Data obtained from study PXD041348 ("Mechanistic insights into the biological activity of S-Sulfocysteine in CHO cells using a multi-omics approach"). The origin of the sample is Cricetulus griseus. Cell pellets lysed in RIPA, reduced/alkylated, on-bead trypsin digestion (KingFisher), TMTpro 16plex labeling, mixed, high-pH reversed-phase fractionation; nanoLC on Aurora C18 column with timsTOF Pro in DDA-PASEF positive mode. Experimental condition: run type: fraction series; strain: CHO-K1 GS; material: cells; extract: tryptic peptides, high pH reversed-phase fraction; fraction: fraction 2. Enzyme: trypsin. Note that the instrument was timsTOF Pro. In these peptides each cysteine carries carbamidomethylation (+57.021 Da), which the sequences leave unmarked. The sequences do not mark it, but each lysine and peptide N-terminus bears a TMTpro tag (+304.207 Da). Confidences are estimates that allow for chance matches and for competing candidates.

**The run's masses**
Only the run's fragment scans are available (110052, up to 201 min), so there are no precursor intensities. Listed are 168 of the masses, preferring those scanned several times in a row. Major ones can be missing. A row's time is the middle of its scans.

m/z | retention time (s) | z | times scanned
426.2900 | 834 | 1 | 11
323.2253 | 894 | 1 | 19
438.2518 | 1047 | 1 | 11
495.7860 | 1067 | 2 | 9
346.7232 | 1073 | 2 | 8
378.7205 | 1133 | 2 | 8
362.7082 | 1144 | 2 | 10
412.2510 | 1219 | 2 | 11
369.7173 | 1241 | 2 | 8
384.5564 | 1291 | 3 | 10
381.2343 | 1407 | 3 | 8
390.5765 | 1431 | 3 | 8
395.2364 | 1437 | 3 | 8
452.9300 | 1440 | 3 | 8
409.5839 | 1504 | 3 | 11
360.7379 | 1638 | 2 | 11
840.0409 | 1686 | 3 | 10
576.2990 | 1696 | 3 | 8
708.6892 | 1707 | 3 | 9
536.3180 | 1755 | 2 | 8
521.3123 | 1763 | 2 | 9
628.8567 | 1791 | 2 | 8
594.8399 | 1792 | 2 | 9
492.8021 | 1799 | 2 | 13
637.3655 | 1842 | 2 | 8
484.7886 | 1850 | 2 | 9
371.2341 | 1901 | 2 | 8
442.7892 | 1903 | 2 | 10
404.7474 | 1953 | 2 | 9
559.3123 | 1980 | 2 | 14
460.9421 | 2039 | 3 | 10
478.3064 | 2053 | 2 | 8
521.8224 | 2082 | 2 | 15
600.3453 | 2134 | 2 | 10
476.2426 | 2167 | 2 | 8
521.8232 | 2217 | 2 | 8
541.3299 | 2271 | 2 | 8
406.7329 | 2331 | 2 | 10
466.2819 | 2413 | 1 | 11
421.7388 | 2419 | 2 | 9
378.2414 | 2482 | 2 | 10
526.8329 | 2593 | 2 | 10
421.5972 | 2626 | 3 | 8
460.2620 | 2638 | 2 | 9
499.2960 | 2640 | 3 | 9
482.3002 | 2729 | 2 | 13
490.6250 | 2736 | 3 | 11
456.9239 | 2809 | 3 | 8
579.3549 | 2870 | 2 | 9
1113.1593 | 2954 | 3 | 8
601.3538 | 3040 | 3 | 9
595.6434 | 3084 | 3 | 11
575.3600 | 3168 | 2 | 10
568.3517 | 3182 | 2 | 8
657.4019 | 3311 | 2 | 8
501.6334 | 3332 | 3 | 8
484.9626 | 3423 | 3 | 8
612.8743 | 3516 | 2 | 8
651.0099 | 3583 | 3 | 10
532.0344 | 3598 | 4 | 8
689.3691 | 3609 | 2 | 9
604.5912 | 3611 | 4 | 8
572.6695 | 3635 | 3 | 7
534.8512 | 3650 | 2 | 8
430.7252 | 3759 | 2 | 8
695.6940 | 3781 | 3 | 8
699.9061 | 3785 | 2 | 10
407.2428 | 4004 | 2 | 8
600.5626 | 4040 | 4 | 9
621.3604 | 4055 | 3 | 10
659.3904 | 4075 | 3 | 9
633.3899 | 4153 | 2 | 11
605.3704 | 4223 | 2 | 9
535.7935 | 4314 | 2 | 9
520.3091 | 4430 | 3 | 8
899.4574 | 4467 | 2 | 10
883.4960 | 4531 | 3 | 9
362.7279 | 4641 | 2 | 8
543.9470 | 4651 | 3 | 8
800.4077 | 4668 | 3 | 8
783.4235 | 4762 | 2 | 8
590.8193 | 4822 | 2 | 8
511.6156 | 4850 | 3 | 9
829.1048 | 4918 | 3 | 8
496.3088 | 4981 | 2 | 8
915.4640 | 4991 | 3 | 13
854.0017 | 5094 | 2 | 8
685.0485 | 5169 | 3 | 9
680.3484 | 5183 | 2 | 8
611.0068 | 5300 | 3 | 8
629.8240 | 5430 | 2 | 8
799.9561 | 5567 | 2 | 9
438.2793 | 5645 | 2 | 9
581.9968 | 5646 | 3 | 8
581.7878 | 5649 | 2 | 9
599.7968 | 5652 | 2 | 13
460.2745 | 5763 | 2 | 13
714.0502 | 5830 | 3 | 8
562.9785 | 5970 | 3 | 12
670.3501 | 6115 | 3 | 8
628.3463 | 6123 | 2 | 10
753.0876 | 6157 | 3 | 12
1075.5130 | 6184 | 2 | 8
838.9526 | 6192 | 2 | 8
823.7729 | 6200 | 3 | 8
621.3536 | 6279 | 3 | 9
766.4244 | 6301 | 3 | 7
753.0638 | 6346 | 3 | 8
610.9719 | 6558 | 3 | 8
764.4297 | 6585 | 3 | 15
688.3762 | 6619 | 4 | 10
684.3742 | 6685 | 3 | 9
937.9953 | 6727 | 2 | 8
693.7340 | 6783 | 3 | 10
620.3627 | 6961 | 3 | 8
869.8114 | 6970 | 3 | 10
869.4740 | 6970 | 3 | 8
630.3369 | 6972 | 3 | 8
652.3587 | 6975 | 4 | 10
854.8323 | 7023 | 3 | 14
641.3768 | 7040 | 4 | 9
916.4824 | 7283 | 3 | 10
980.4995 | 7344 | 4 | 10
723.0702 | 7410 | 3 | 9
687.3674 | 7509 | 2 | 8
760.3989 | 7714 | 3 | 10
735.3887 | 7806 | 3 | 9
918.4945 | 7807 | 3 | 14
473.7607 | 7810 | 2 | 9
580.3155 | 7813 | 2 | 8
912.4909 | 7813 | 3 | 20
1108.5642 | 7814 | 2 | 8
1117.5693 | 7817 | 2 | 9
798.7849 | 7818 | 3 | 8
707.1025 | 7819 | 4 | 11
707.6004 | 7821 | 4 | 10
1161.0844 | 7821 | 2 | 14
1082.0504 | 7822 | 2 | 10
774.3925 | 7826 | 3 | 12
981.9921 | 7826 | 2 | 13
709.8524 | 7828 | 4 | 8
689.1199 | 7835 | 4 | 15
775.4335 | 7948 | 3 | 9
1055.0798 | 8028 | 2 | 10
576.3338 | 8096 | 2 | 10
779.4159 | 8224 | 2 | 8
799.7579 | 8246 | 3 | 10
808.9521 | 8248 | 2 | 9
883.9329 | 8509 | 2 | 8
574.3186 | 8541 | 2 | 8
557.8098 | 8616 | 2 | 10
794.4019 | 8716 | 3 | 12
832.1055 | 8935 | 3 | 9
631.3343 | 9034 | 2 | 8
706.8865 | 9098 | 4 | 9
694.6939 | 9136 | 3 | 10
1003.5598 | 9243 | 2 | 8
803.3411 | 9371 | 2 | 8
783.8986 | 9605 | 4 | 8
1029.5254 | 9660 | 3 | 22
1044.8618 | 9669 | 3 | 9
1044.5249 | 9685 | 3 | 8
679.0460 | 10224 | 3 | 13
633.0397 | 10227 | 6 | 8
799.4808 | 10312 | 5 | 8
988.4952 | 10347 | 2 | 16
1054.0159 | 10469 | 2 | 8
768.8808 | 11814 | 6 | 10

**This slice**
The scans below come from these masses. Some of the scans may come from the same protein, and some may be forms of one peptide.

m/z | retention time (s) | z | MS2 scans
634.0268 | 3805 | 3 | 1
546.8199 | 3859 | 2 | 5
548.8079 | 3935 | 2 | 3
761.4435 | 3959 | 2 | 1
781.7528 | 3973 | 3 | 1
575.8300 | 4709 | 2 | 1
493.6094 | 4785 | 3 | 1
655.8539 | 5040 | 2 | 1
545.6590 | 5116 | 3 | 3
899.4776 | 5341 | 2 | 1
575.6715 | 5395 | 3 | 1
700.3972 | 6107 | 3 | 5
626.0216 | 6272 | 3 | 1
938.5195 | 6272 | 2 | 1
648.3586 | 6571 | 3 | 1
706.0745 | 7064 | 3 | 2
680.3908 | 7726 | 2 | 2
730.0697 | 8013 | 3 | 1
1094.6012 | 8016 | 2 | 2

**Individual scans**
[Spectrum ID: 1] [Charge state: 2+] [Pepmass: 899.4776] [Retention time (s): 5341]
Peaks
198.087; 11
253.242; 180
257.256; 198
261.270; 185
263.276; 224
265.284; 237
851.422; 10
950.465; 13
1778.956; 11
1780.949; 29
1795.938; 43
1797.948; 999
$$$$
Explained peaks:
- 851.422: b5
- 950.465: b6
- 1797.948: precursor
Top candidate: QSSEDVYFSK (60%)

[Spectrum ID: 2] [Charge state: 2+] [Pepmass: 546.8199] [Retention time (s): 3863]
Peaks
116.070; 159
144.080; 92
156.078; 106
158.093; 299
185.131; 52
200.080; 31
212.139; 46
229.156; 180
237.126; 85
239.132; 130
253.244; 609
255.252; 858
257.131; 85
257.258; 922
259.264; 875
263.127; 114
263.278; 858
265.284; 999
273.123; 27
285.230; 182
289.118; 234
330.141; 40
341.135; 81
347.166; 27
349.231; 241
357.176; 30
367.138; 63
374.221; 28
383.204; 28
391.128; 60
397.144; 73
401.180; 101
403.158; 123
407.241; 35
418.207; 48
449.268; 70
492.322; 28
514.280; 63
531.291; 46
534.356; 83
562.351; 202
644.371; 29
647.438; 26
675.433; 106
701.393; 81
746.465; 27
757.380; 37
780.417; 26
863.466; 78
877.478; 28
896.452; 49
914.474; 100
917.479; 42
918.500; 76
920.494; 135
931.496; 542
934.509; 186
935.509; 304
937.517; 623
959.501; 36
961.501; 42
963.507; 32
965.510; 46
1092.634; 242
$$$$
Explained peaks:
- 158.093: y1-NH3
- 273.123: y2-NH3
- 330.141: y3-NH3
- 347.166: y3
- 401.180: y4-NH3
- 418.207: y4
- 449.268: b2
- 531.291: y5
- 534.356: a3
- 562.351: b3
- 644.371: y6
- 647.438: a4
- 675.433: b4
- 701.393: y7
- 746.465: b5
- 1092.634: precursor
Top candidate: SGLLAGDR (90%)

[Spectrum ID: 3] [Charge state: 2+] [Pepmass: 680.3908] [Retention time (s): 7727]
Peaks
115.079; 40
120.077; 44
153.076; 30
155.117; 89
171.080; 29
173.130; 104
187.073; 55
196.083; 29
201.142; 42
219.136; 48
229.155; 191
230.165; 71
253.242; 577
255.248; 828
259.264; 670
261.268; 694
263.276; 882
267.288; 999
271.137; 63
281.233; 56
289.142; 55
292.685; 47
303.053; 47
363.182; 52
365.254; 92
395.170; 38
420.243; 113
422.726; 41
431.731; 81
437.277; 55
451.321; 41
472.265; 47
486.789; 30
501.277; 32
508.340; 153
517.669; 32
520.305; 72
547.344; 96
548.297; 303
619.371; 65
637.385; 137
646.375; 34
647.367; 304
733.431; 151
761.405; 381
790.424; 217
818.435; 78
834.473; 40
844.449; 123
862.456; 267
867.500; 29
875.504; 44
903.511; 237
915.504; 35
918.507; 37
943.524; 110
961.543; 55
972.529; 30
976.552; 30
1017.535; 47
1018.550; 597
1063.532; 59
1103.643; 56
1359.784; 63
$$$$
Explained peaks:
- 229.155: y2
- 420.243: b1
- 520.305: a2
- 548.297: b2
- 619.371: a3
- 647.367: b3
- 761.405: b4
- 844.449: b5-H2O
- 862.456: b5
- 943.524: b6-H2O
- 961.543: b6
- 1018.550: b7
- 1359.784: precursor
Top candidate: DQVNTVGIPI (99%)

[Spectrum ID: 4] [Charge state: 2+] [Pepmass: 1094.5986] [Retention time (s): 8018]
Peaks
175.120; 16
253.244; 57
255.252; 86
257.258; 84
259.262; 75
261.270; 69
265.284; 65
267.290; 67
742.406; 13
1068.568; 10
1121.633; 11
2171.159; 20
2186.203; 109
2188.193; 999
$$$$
Explained peaks:
- 175.120: y1
- 742.406: y6
- 1121.633: b7
- 2188.193: precursor
Top candidate: GQNIQLYPEVPEVLER (60%)

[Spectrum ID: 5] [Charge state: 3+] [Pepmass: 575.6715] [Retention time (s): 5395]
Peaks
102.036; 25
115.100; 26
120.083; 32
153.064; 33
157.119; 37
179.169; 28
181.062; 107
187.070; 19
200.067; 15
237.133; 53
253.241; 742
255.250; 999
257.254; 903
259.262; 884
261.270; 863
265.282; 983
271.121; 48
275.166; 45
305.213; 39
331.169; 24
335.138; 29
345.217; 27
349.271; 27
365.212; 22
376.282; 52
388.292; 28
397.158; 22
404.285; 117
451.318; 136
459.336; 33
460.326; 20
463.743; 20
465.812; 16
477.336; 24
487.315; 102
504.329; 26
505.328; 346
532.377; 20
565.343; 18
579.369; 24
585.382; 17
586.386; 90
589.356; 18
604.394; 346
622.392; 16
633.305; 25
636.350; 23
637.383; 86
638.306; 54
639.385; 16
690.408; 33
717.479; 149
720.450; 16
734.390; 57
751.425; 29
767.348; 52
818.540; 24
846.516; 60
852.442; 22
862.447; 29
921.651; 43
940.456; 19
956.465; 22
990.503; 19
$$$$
Explained peaks:
- 305.213: whole tag
- 376.282: a1
- 404.285: b1
- 451.318: y1
- 477.336: a2
- 487.315: b2-H2O
- 505.328: b2
- 586.386: b3-H2O
- 604.394: b3
- 637.383: y3
- 717.479: b4
- 734.390: y4-NH3
- 751.425: y4
- 846.516: b5
- 862.447: y5-NH3
- 990.503: y6-H2O
Top candidate: VTVLEQNGEK (99%)

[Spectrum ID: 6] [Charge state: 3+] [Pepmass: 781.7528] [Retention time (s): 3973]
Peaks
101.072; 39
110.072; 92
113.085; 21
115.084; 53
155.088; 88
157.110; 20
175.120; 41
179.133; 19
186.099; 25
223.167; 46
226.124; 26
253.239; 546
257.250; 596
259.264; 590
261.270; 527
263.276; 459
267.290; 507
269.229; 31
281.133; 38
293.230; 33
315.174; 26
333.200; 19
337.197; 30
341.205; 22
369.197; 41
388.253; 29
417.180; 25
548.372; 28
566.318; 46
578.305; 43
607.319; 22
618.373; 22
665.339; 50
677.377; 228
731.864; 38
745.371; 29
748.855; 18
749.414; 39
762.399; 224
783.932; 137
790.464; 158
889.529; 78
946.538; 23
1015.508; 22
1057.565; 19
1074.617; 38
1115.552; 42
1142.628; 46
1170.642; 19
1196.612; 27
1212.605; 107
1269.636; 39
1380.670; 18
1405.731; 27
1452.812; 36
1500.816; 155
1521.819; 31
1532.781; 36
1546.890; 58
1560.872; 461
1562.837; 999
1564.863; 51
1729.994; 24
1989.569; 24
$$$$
Explained peaks:
- 101.072: imm. Q
- 110.072: imm. H
- 175.120: y1
- 578.305: b3
- 665.339: y5
- 677.377: b4
- 745.371: y6-NH3
- 762.399: y6
- 790.464: b5
- 889.529: b6
- 946.538: b7
- 1057.565: b8-NH3
- 1074.617: b8
- 1115.552: y9
- 1212.605: y10
- 1269.636: y11
- 1380.670: y12-NH3
Top candidate: GSEVLVGQGPPQQPPQQHR (99%)

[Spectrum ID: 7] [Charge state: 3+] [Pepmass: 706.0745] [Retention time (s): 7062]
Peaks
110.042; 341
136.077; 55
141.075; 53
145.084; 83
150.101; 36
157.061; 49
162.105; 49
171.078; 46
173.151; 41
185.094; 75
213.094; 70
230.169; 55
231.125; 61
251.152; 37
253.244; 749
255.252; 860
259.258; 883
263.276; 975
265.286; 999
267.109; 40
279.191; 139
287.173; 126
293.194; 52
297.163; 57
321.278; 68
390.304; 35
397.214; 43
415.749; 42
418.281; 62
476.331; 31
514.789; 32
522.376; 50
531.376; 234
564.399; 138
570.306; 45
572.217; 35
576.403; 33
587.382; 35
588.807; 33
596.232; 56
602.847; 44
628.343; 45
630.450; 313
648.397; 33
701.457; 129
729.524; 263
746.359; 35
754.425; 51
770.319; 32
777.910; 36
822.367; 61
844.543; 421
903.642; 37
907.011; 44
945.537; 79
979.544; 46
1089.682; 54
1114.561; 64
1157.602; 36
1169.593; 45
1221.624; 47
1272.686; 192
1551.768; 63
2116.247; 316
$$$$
Explained peaks:
- 390.304: a1
- 415.749: y4++
- 514.789: y6-H2O++
- 531.376: b2
- 564.399: y2
- 572.217: int(PETDE)
- 630.450: b3
- 701.457: y3
- 729.524: b4
- 844.543: b5
- 945.537: y5
- 1157.602: y7-H2O
- 1272.686: y8
Top candidate: LLVVDPETDEHLK (99%)

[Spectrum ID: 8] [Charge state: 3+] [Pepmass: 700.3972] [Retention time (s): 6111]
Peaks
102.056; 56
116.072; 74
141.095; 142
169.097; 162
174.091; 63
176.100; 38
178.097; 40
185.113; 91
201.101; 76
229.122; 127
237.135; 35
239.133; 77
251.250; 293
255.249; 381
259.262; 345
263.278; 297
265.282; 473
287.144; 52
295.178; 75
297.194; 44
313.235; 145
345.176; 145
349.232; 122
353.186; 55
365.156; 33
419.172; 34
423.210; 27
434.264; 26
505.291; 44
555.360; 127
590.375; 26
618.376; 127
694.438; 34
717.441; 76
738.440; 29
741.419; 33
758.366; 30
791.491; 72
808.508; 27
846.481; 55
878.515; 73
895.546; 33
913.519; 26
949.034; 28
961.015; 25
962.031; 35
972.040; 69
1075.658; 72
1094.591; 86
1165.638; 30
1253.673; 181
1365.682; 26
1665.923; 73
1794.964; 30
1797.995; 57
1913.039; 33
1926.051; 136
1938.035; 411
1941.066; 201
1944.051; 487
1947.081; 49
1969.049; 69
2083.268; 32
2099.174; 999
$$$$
Explained peaks:
- 102.056: imm. E
- 434.264: b1
- 505.291: b2
- 555.360: y5
- 590.375: a3
- 618.376: b3
- 694.438: y6-NH3
- 717.441: b4
- 741.419: y14++
- 791.491: y7-NH3
- 808.508: y7
- 846.481: b5
- 878.515: y8-NH3
- 895.546: y8
- 913.519: b15++
- 1094.591: y10-NH3
- 1165.638: y11-NH3
- 1253.673: y12
- 1665.923: y16
- 2099.174: precursor
Top candidate: EALVEAASESPRPALVR (99%)

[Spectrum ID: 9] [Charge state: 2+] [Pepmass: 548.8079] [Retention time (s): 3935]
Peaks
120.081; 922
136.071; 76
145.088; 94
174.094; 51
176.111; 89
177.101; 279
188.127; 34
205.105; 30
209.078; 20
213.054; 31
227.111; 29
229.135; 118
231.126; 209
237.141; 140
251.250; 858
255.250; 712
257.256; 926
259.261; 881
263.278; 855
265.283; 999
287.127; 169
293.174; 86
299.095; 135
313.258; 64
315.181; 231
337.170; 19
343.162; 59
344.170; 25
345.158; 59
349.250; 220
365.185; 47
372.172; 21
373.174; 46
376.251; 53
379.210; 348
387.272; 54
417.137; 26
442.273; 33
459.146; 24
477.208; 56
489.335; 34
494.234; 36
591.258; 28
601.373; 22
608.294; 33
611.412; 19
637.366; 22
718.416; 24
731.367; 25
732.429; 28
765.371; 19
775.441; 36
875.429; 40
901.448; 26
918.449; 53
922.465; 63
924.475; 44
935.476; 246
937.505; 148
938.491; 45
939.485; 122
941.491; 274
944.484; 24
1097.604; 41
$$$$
Explained peaks:
- 120.081: imm. F
- 376.251: b1
- 379.210: y3
- 477.208: y4-NH3
- 489.335: b2
- 494.234: y4
- 591.258: y5-NH3
- 718.416: b4
- 775.441: b5
Top candidate: AINDGFR (90%)

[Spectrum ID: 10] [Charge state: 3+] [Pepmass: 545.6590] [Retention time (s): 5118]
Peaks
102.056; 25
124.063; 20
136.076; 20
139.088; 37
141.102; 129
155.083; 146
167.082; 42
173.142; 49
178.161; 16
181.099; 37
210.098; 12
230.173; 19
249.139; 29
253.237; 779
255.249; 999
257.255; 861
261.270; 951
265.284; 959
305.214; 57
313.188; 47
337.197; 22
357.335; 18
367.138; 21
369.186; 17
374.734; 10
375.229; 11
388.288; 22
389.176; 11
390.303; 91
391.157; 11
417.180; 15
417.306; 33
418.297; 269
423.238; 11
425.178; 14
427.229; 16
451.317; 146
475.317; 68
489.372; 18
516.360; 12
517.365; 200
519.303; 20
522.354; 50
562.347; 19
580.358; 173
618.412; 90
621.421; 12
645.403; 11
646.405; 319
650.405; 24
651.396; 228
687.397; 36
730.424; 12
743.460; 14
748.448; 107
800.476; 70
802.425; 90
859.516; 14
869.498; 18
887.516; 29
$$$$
Explained peaks:
- 102.056: imm. E
- 305.214: whole tag
- 390.303: a1
- 418.297: b1
- 451.317: y1
- 489.372: a2
- 517.365: b2
- 562.347: y2-H2O
- 580.358: y2
- 618.412: a3
- 646.405: b3
- 651.396: y3
- 743.460: b4
- 748.448: y4
- 800.476: b5
- 859.516: a6
- 869.498: b6-H2O
- 887.516: b6
Top candidate: LVEPGSPAEK (99%)

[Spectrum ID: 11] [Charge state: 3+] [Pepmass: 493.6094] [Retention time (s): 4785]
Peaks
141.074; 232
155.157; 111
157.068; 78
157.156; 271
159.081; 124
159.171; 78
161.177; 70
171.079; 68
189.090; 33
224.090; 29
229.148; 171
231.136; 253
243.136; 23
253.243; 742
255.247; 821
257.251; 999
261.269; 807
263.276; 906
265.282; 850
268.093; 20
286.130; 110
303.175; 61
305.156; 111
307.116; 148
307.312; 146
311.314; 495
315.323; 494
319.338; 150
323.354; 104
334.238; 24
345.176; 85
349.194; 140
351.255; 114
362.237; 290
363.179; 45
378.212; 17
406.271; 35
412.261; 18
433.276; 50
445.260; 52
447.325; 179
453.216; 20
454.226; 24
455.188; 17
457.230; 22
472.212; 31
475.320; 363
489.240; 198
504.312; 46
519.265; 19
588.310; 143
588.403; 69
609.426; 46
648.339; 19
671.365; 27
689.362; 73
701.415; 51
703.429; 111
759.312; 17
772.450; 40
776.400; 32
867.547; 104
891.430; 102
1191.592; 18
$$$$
Explained peaks:
- 303.175: y2
- 334.238: a1
- 345.176: y6++
- 362.237: b1
- 447.325: a2
- 472.212: y4-NH3
- 475.320: b2
- 489.240: y4
- 588.310: y5
- 588.403: b3
- 689.362: y6
- 703.429: b4
- 772.450: b5-H2O
- 776.400: y7
- 891.430: y8
Top candidate: GIIDSTVGEQR (99%)

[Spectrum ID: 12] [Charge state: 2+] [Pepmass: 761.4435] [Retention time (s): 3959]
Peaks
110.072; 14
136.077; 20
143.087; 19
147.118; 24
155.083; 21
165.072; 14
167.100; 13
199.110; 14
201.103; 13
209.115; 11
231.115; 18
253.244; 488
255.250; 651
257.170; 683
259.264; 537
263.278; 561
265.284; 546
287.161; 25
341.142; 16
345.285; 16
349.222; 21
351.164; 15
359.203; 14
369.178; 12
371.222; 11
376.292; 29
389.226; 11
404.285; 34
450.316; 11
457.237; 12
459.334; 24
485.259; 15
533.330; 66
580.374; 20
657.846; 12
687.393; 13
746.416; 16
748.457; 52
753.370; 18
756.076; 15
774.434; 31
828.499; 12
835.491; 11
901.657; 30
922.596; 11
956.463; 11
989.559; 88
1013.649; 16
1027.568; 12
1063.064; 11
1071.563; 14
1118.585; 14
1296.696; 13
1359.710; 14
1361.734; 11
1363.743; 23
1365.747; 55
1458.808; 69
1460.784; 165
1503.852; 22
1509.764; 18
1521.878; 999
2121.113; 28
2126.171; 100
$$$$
Compared with scan 10, this peptide measures about 113.08 Da lighter. Shared peaks include scan 10's y4. Shifted by that mass: that scan's b2 to 404.285 (b1 here), b3 to 533.330 (b2 here), b5 to 687.393 (b4 here), b6 to 774.434 (b5 here).
Explained peaks:
- 376.292: a1
- 404.285: b1
- 533.330: b2
- 580.374: y2
- 687.393: b4
- 748.457: y4
- 774.434: b5
- 835.491: y5
- 989.559: y7
- 1071.563: b8
- 1118.585: y8
- 1521.878: precursor
Top candidate: VEPGSPAEK (70%)

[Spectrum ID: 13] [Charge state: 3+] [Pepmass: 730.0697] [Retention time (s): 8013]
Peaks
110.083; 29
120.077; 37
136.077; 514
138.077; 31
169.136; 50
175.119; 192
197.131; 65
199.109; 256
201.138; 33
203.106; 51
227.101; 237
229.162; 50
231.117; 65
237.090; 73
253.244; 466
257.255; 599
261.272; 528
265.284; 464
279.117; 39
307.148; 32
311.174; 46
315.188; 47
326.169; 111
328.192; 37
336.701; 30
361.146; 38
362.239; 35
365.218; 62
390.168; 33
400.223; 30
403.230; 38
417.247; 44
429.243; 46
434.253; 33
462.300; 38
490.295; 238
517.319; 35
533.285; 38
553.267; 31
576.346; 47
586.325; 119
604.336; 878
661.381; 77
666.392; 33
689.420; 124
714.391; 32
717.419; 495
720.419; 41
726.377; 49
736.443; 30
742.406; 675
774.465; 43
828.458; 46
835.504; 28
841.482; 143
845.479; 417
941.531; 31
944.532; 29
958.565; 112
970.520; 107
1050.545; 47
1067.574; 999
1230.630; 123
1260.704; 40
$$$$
Explained peaks:
- 136.077: imm. Y
- 175.119: y1
- 199.109: int(PE-CO)
- 227.101: int(PE)
- 326.169: int(PEV)
- 362.239: b1
- 390.168: int(YPE)
- 400.223: y3-NH3
- 417.247: y3
- 462.300: a2
- 490.295: b2
- 576.346: a3
- 586.325: b3-H2O
- 604.336: b3
- 717.419: b4
- 742.406: y6
- 828.458: b5-NH3
- 841.482: y7
- 845.479: b5
- 941.531: b6-NH3
- 958.565: b6
- 970.520: y8
- 1050.545: y9-NH3
- 1067.574: y9
- 1230.630: y10
Top candidate: GQNIQLYPEVPEVLER (99%)

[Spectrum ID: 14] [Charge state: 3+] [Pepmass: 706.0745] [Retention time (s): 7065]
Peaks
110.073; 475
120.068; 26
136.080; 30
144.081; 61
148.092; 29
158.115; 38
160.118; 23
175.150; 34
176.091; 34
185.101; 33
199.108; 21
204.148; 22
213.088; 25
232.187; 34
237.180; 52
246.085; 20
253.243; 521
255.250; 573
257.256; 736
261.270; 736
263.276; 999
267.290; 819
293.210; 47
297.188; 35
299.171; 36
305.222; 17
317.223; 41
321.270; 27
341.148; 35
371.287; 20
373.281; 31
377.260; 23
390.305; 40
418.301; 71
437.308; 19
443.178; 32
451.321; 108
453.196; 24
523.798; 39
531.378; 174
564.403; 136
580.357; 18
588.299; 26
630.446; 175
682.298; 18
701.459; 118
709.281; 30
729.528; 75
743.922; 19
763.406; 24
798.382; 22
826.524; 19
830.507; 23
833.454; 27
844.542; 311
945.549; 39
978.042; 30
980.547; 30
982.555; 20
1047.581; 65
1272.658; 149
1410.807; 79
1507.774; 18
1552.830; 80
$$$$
The same precursor as scan 7 and at about the same time. The peaks in common include that scan's b2, b3, b4, b5, y2, y3, y5 and y8.
Explained peaks:
- 110.073: imm. H
- 390.305: a1
- 418.301: b1
- 443.178: int(DPET)
- 451.321: y1
- 523.798: y6++
- 531.378: b2
- 564.403: y2
- 630.446: b3
- 701.459: y3
- 709.281: int(PETDEH)
- 729.528: b4
- 826.524: b5-H2O
- 830.507: y4
- 833.454: b12++
- 844.542: b5
- 945.549: y5
- 1272.658: y8
- 1552.830: b11
Top candidate: LLVVDPETDEHLK (99%)

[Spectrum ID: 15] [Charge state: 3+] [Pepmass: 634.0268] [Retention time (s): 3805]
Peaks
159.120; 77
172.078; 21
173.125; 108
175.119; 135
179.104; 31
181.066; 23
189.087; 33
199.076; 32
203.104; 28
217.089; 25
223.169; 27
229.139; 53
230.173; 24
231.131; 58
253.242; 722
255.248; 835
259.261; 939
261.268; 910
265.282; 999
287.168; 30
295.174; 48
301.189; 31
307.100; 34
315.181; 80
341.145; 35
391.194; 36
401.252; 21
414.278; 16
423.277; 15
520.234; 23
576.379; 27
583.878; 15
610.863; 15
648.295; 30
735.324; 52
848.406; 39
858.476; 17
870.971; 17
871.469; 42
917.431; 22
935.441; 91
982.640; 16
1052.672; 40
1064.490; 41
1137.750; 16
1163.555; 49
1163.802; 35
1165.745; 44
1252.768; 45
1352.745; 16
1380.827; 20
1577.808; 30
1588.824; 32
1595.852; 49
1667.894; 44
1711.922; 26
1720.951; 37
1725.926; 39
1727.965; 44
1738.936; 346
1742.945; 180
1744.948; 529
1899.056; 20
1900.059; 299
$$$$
Explained peaks:
- 175.119: y1
- 391.194: y3
- 520.234: y4
- 648.295: y5
- 735.324: y6
- 848.406: y7
- 917.431: y8-H2O
- 935.441: y8
- 1052.672: b4
- 1064.490: y9
- 1137.750: a5
- 1163.555: y10
- 1165.745: b5
- 1252.768: b6
- 1380.827: b7
- 1725.926: b10
- 1900.059: precursor
Top candidate: KVESLSQESER (90%)

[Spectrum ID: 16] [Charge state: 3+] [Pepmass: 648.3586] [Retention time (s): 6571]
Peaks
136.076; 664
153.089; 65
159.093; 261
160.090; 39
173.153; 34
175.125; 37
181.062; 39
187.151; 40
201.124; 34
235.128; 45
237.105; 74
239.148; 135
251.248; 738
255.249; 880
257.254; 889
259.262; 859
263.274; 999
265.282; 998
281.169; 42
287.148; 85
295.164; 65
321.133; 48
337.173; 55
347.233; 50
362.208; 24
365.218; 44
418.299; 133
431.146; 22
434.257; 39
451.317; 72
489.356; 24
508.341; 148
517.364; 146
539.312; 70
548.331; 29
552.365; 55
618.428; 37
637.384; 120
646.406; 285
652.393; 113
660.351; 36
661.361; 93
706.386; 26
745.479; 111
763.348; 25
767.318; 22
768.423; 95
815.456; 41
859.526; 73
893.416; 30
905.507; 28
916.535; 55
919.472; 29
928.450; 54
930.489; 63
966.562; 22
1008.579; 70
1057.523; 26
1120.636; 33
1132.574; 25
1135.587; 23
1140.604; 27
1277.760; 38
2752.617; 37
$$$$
Explained peaks:
- 418.299: b1
- 451.317: y1
- 508.341: y2
- 517.364: b2
- 637.384: y3
- 646.406: b3
- 745.479: b4
- 768.423: y4
- 859.526: b5
- 916.535: b6
- 928.450: y5
Top candidate: IVEVNGVCMEGK (90%)

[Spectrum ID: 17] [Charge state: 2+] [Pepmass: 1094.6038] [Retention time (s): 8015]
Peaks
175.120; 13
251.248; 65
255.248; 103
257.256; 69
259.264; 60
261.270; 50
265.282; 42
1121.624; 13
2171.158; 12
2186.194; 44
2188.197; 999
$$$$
Explained peaks:
- 175.120: y1
- 1121.624: b7
- 2188.197: precursor
Top candidate: GQNIQLYPEVPEVLER (60%)

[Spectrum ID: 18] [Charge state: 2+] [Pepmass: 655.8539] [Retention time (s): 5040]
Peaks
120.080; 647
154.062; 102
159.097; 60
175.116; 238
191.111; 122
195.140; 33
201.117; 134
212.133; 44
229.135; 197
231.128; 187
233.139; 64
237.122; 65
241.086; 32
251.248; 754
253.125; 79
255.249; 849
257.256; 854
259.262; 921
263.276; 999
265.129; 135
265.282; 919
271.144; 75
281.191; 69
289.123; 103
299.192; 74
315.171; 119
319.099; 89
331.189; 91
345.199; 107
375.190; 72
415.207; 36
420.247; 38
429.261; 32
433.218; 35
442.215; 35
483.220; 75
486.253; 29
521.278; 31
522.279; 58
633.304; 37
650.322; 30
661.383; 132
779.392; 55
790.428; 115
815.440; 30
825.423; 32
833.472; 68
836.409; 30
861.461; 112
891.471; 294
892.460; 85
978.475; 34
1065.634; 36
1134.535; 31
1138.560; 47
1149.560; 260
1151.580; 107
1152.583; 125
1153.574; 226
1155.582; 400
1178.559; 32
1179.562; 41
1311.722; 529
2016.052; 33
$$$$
Explained peaks:
- 120.080: imm. F
- 175.116: y1
- 420.247: b1
- 433.218: y3-NH3
- 521.278: y4
- 633.304: y5-NH3
- 650.322: y5
- 661.383: b3
- 790.428: b4
- 833.472: a5
- 861.461: b5
- 891.471: y7
Top candidate: DLQEAFQR (90%)

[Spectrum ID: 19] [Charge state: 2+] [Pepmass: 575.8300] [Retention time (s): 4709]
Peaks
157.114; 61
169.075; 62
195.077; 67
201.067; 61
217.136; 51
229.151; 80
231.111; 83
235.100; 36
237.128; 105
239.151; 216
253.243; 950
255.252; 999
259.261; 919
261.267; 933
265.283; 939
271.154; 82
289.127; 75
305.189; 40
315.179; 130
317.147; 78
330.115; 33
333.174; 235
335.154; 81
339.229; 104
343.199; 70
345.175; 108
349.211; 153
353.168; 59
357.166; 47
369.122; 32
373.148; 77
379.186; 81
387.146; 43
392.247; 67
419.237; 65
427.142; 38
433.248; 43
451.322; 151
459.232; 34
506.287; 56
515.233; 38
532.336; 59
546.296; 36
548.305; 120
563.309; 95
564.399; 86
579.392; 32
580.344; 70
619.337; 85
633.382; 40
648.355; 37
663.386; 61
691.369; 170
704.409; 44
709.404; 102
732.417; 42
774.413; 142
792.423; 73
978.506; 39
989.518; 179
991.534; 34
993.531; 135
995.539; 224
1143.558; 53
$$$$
Explained peaks: nothing assigned
Top candidate: none found

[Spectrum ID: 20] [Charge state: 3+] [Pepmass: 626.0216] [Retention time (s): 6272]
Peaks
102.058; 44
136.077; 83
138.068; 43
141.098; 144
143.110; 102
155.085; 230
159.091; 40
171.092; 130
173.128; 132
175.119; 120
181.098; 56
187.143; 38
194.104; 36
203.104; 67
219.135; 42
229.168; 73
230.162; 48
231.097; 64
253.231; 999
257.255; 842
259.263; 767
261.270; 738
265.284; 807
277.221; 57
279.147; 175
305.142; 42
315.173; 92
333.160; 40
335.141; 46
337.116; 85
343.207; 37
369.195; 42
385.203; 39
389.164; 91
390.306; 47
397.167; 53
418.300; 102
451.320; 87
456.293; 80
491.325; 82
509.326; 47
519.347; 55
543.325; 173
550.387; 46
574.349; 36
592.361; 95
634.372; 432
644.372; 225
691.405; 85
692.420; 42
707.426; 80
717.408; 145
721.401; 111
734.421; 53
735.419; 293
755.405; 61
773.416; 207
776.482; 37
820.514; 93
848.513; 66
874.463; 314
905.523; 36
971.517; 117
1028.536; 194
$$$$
Explained peaks:
- 175.119: y1
- 343.207: y3
- 390.306: a1
- 418.300: b1
- 456.293: y4
- 519.347: b2
- 543.325: y5
- 634.372: b3
- 644.372: y6
- 707.426: a4
- 717.408: b4-H2O
- 735.419: b4
- 755.405: y7-H2O
- 773.416: y7
- 820.514: a5
- 848.513: b5
- 874.463: y8
- 905.523: b6
- 971.517: y9
- 1028.536: y10
Top candidate: ITDTIGPTETSIAPR (90%)

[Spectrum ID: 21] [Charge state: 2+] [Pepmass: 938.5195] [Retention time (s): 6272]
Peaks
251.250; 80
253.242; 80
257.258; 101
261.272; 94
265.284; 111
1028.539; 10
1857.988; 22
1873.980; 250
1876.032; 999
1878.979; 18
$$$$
Explained peaks:
- 1028.539: y10
- 1876.032: precursor
Top candidate: ITDTIGPTETSIAPR (60%)

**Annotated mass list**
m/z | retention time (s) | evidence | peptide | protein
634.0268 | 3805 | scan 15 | KVESLSQESER | Chmp7
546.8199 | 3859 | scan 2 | SGLLAGDR | Slc9a3r1
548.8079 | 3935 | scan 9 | AINDGFR | Epha2
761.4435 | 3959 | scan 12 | VEPGSPAEK (uncertain) | Slc9a3r1, if the peptide is right
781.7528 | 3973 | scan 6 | GSEVLVGQGPPQQPPQQHR | non-specific serine/threonine protein kinase (A0A8C2LR56)
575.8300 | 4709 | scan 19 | not assigned | -
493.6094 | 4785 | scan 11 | GIIDSTVGEQR | Atp2b4
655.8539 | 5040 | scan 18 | DLQEAFQR | Chmp7
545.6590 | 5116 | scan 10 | LVEPGSPAEK | Slc9a3r1
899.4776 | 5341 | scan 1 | QSSEDVYFSK (uncertain) | Epha2, if the peptide is right
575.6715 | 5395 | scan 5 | VTVLEQNGEK | Chmp7
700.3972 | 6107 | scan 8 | EALVEAASESPRPALVR | Slc9a3r1
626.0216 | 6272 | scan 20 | ITDTIGPTETSIAPR | non-specific serine/threonine protein kinase (A0A8C2LR56)
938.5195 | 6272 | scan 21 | ITDTIGPTETSIAPR (uncertain) | non-specific serine/threonine protein kinase (A0A8C2LR56), if the peptide is right
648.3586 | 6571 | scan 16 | IVEVNGVCMEGK | Slc9a3r1
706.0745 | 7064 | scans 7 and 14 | LLVVDPETDEHLK | Slc9a3r1
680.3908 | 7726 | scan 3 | DQVNTVGIPI | Epha2
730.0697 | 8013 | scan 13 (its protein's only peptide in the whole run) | GQNIQLYPEVPEVLER | Magnesium-dependent phosphatase 1 (A0A8C2MFV5) (rests on one peptide)
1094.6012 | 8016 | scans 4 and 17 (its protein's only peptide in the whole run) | GQNIQLYPEVPEVLER (uncertain) | Magnesium-dependent phosphatase 1 (A0A8C2MFV5), if the peptide is right (rests on one peptide)

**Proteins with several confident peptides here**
- Scans 2, 7, 8, 10, 14 and 16: 5 peptides of Na(+)/H(+) exchange regulatory cofactor NHE-RF (Slc9a3r1, G3GTH2). These scans cover residues 41-58, 88-100, 194-205 and 266-282 of its 354 residues. Scan 12 may belong here too.
- Scans 3 and 9: 2 peptides of Ephrin type-A receptor 2 (Epha2, A0A9J7FB39). These scans cover residues 830-836 and 968-977 of its 977 residues. Scan 1 may belong here too.
- Scans 5, 15 and 18: 3 peptides of Charged multivesicular body protein 7 (Chmp7, G3GUZ0). These scans cover residues 76-83, 210-219 and 254-264 of its 449 residues.
- Scans 6 and 20: 2 peptides of non-specific serine/threonine protein kinase (A0A8C2LR56). These scans cover residues 357-371 and 417-435 of its 1131 residues. Scan 21 may belong here too.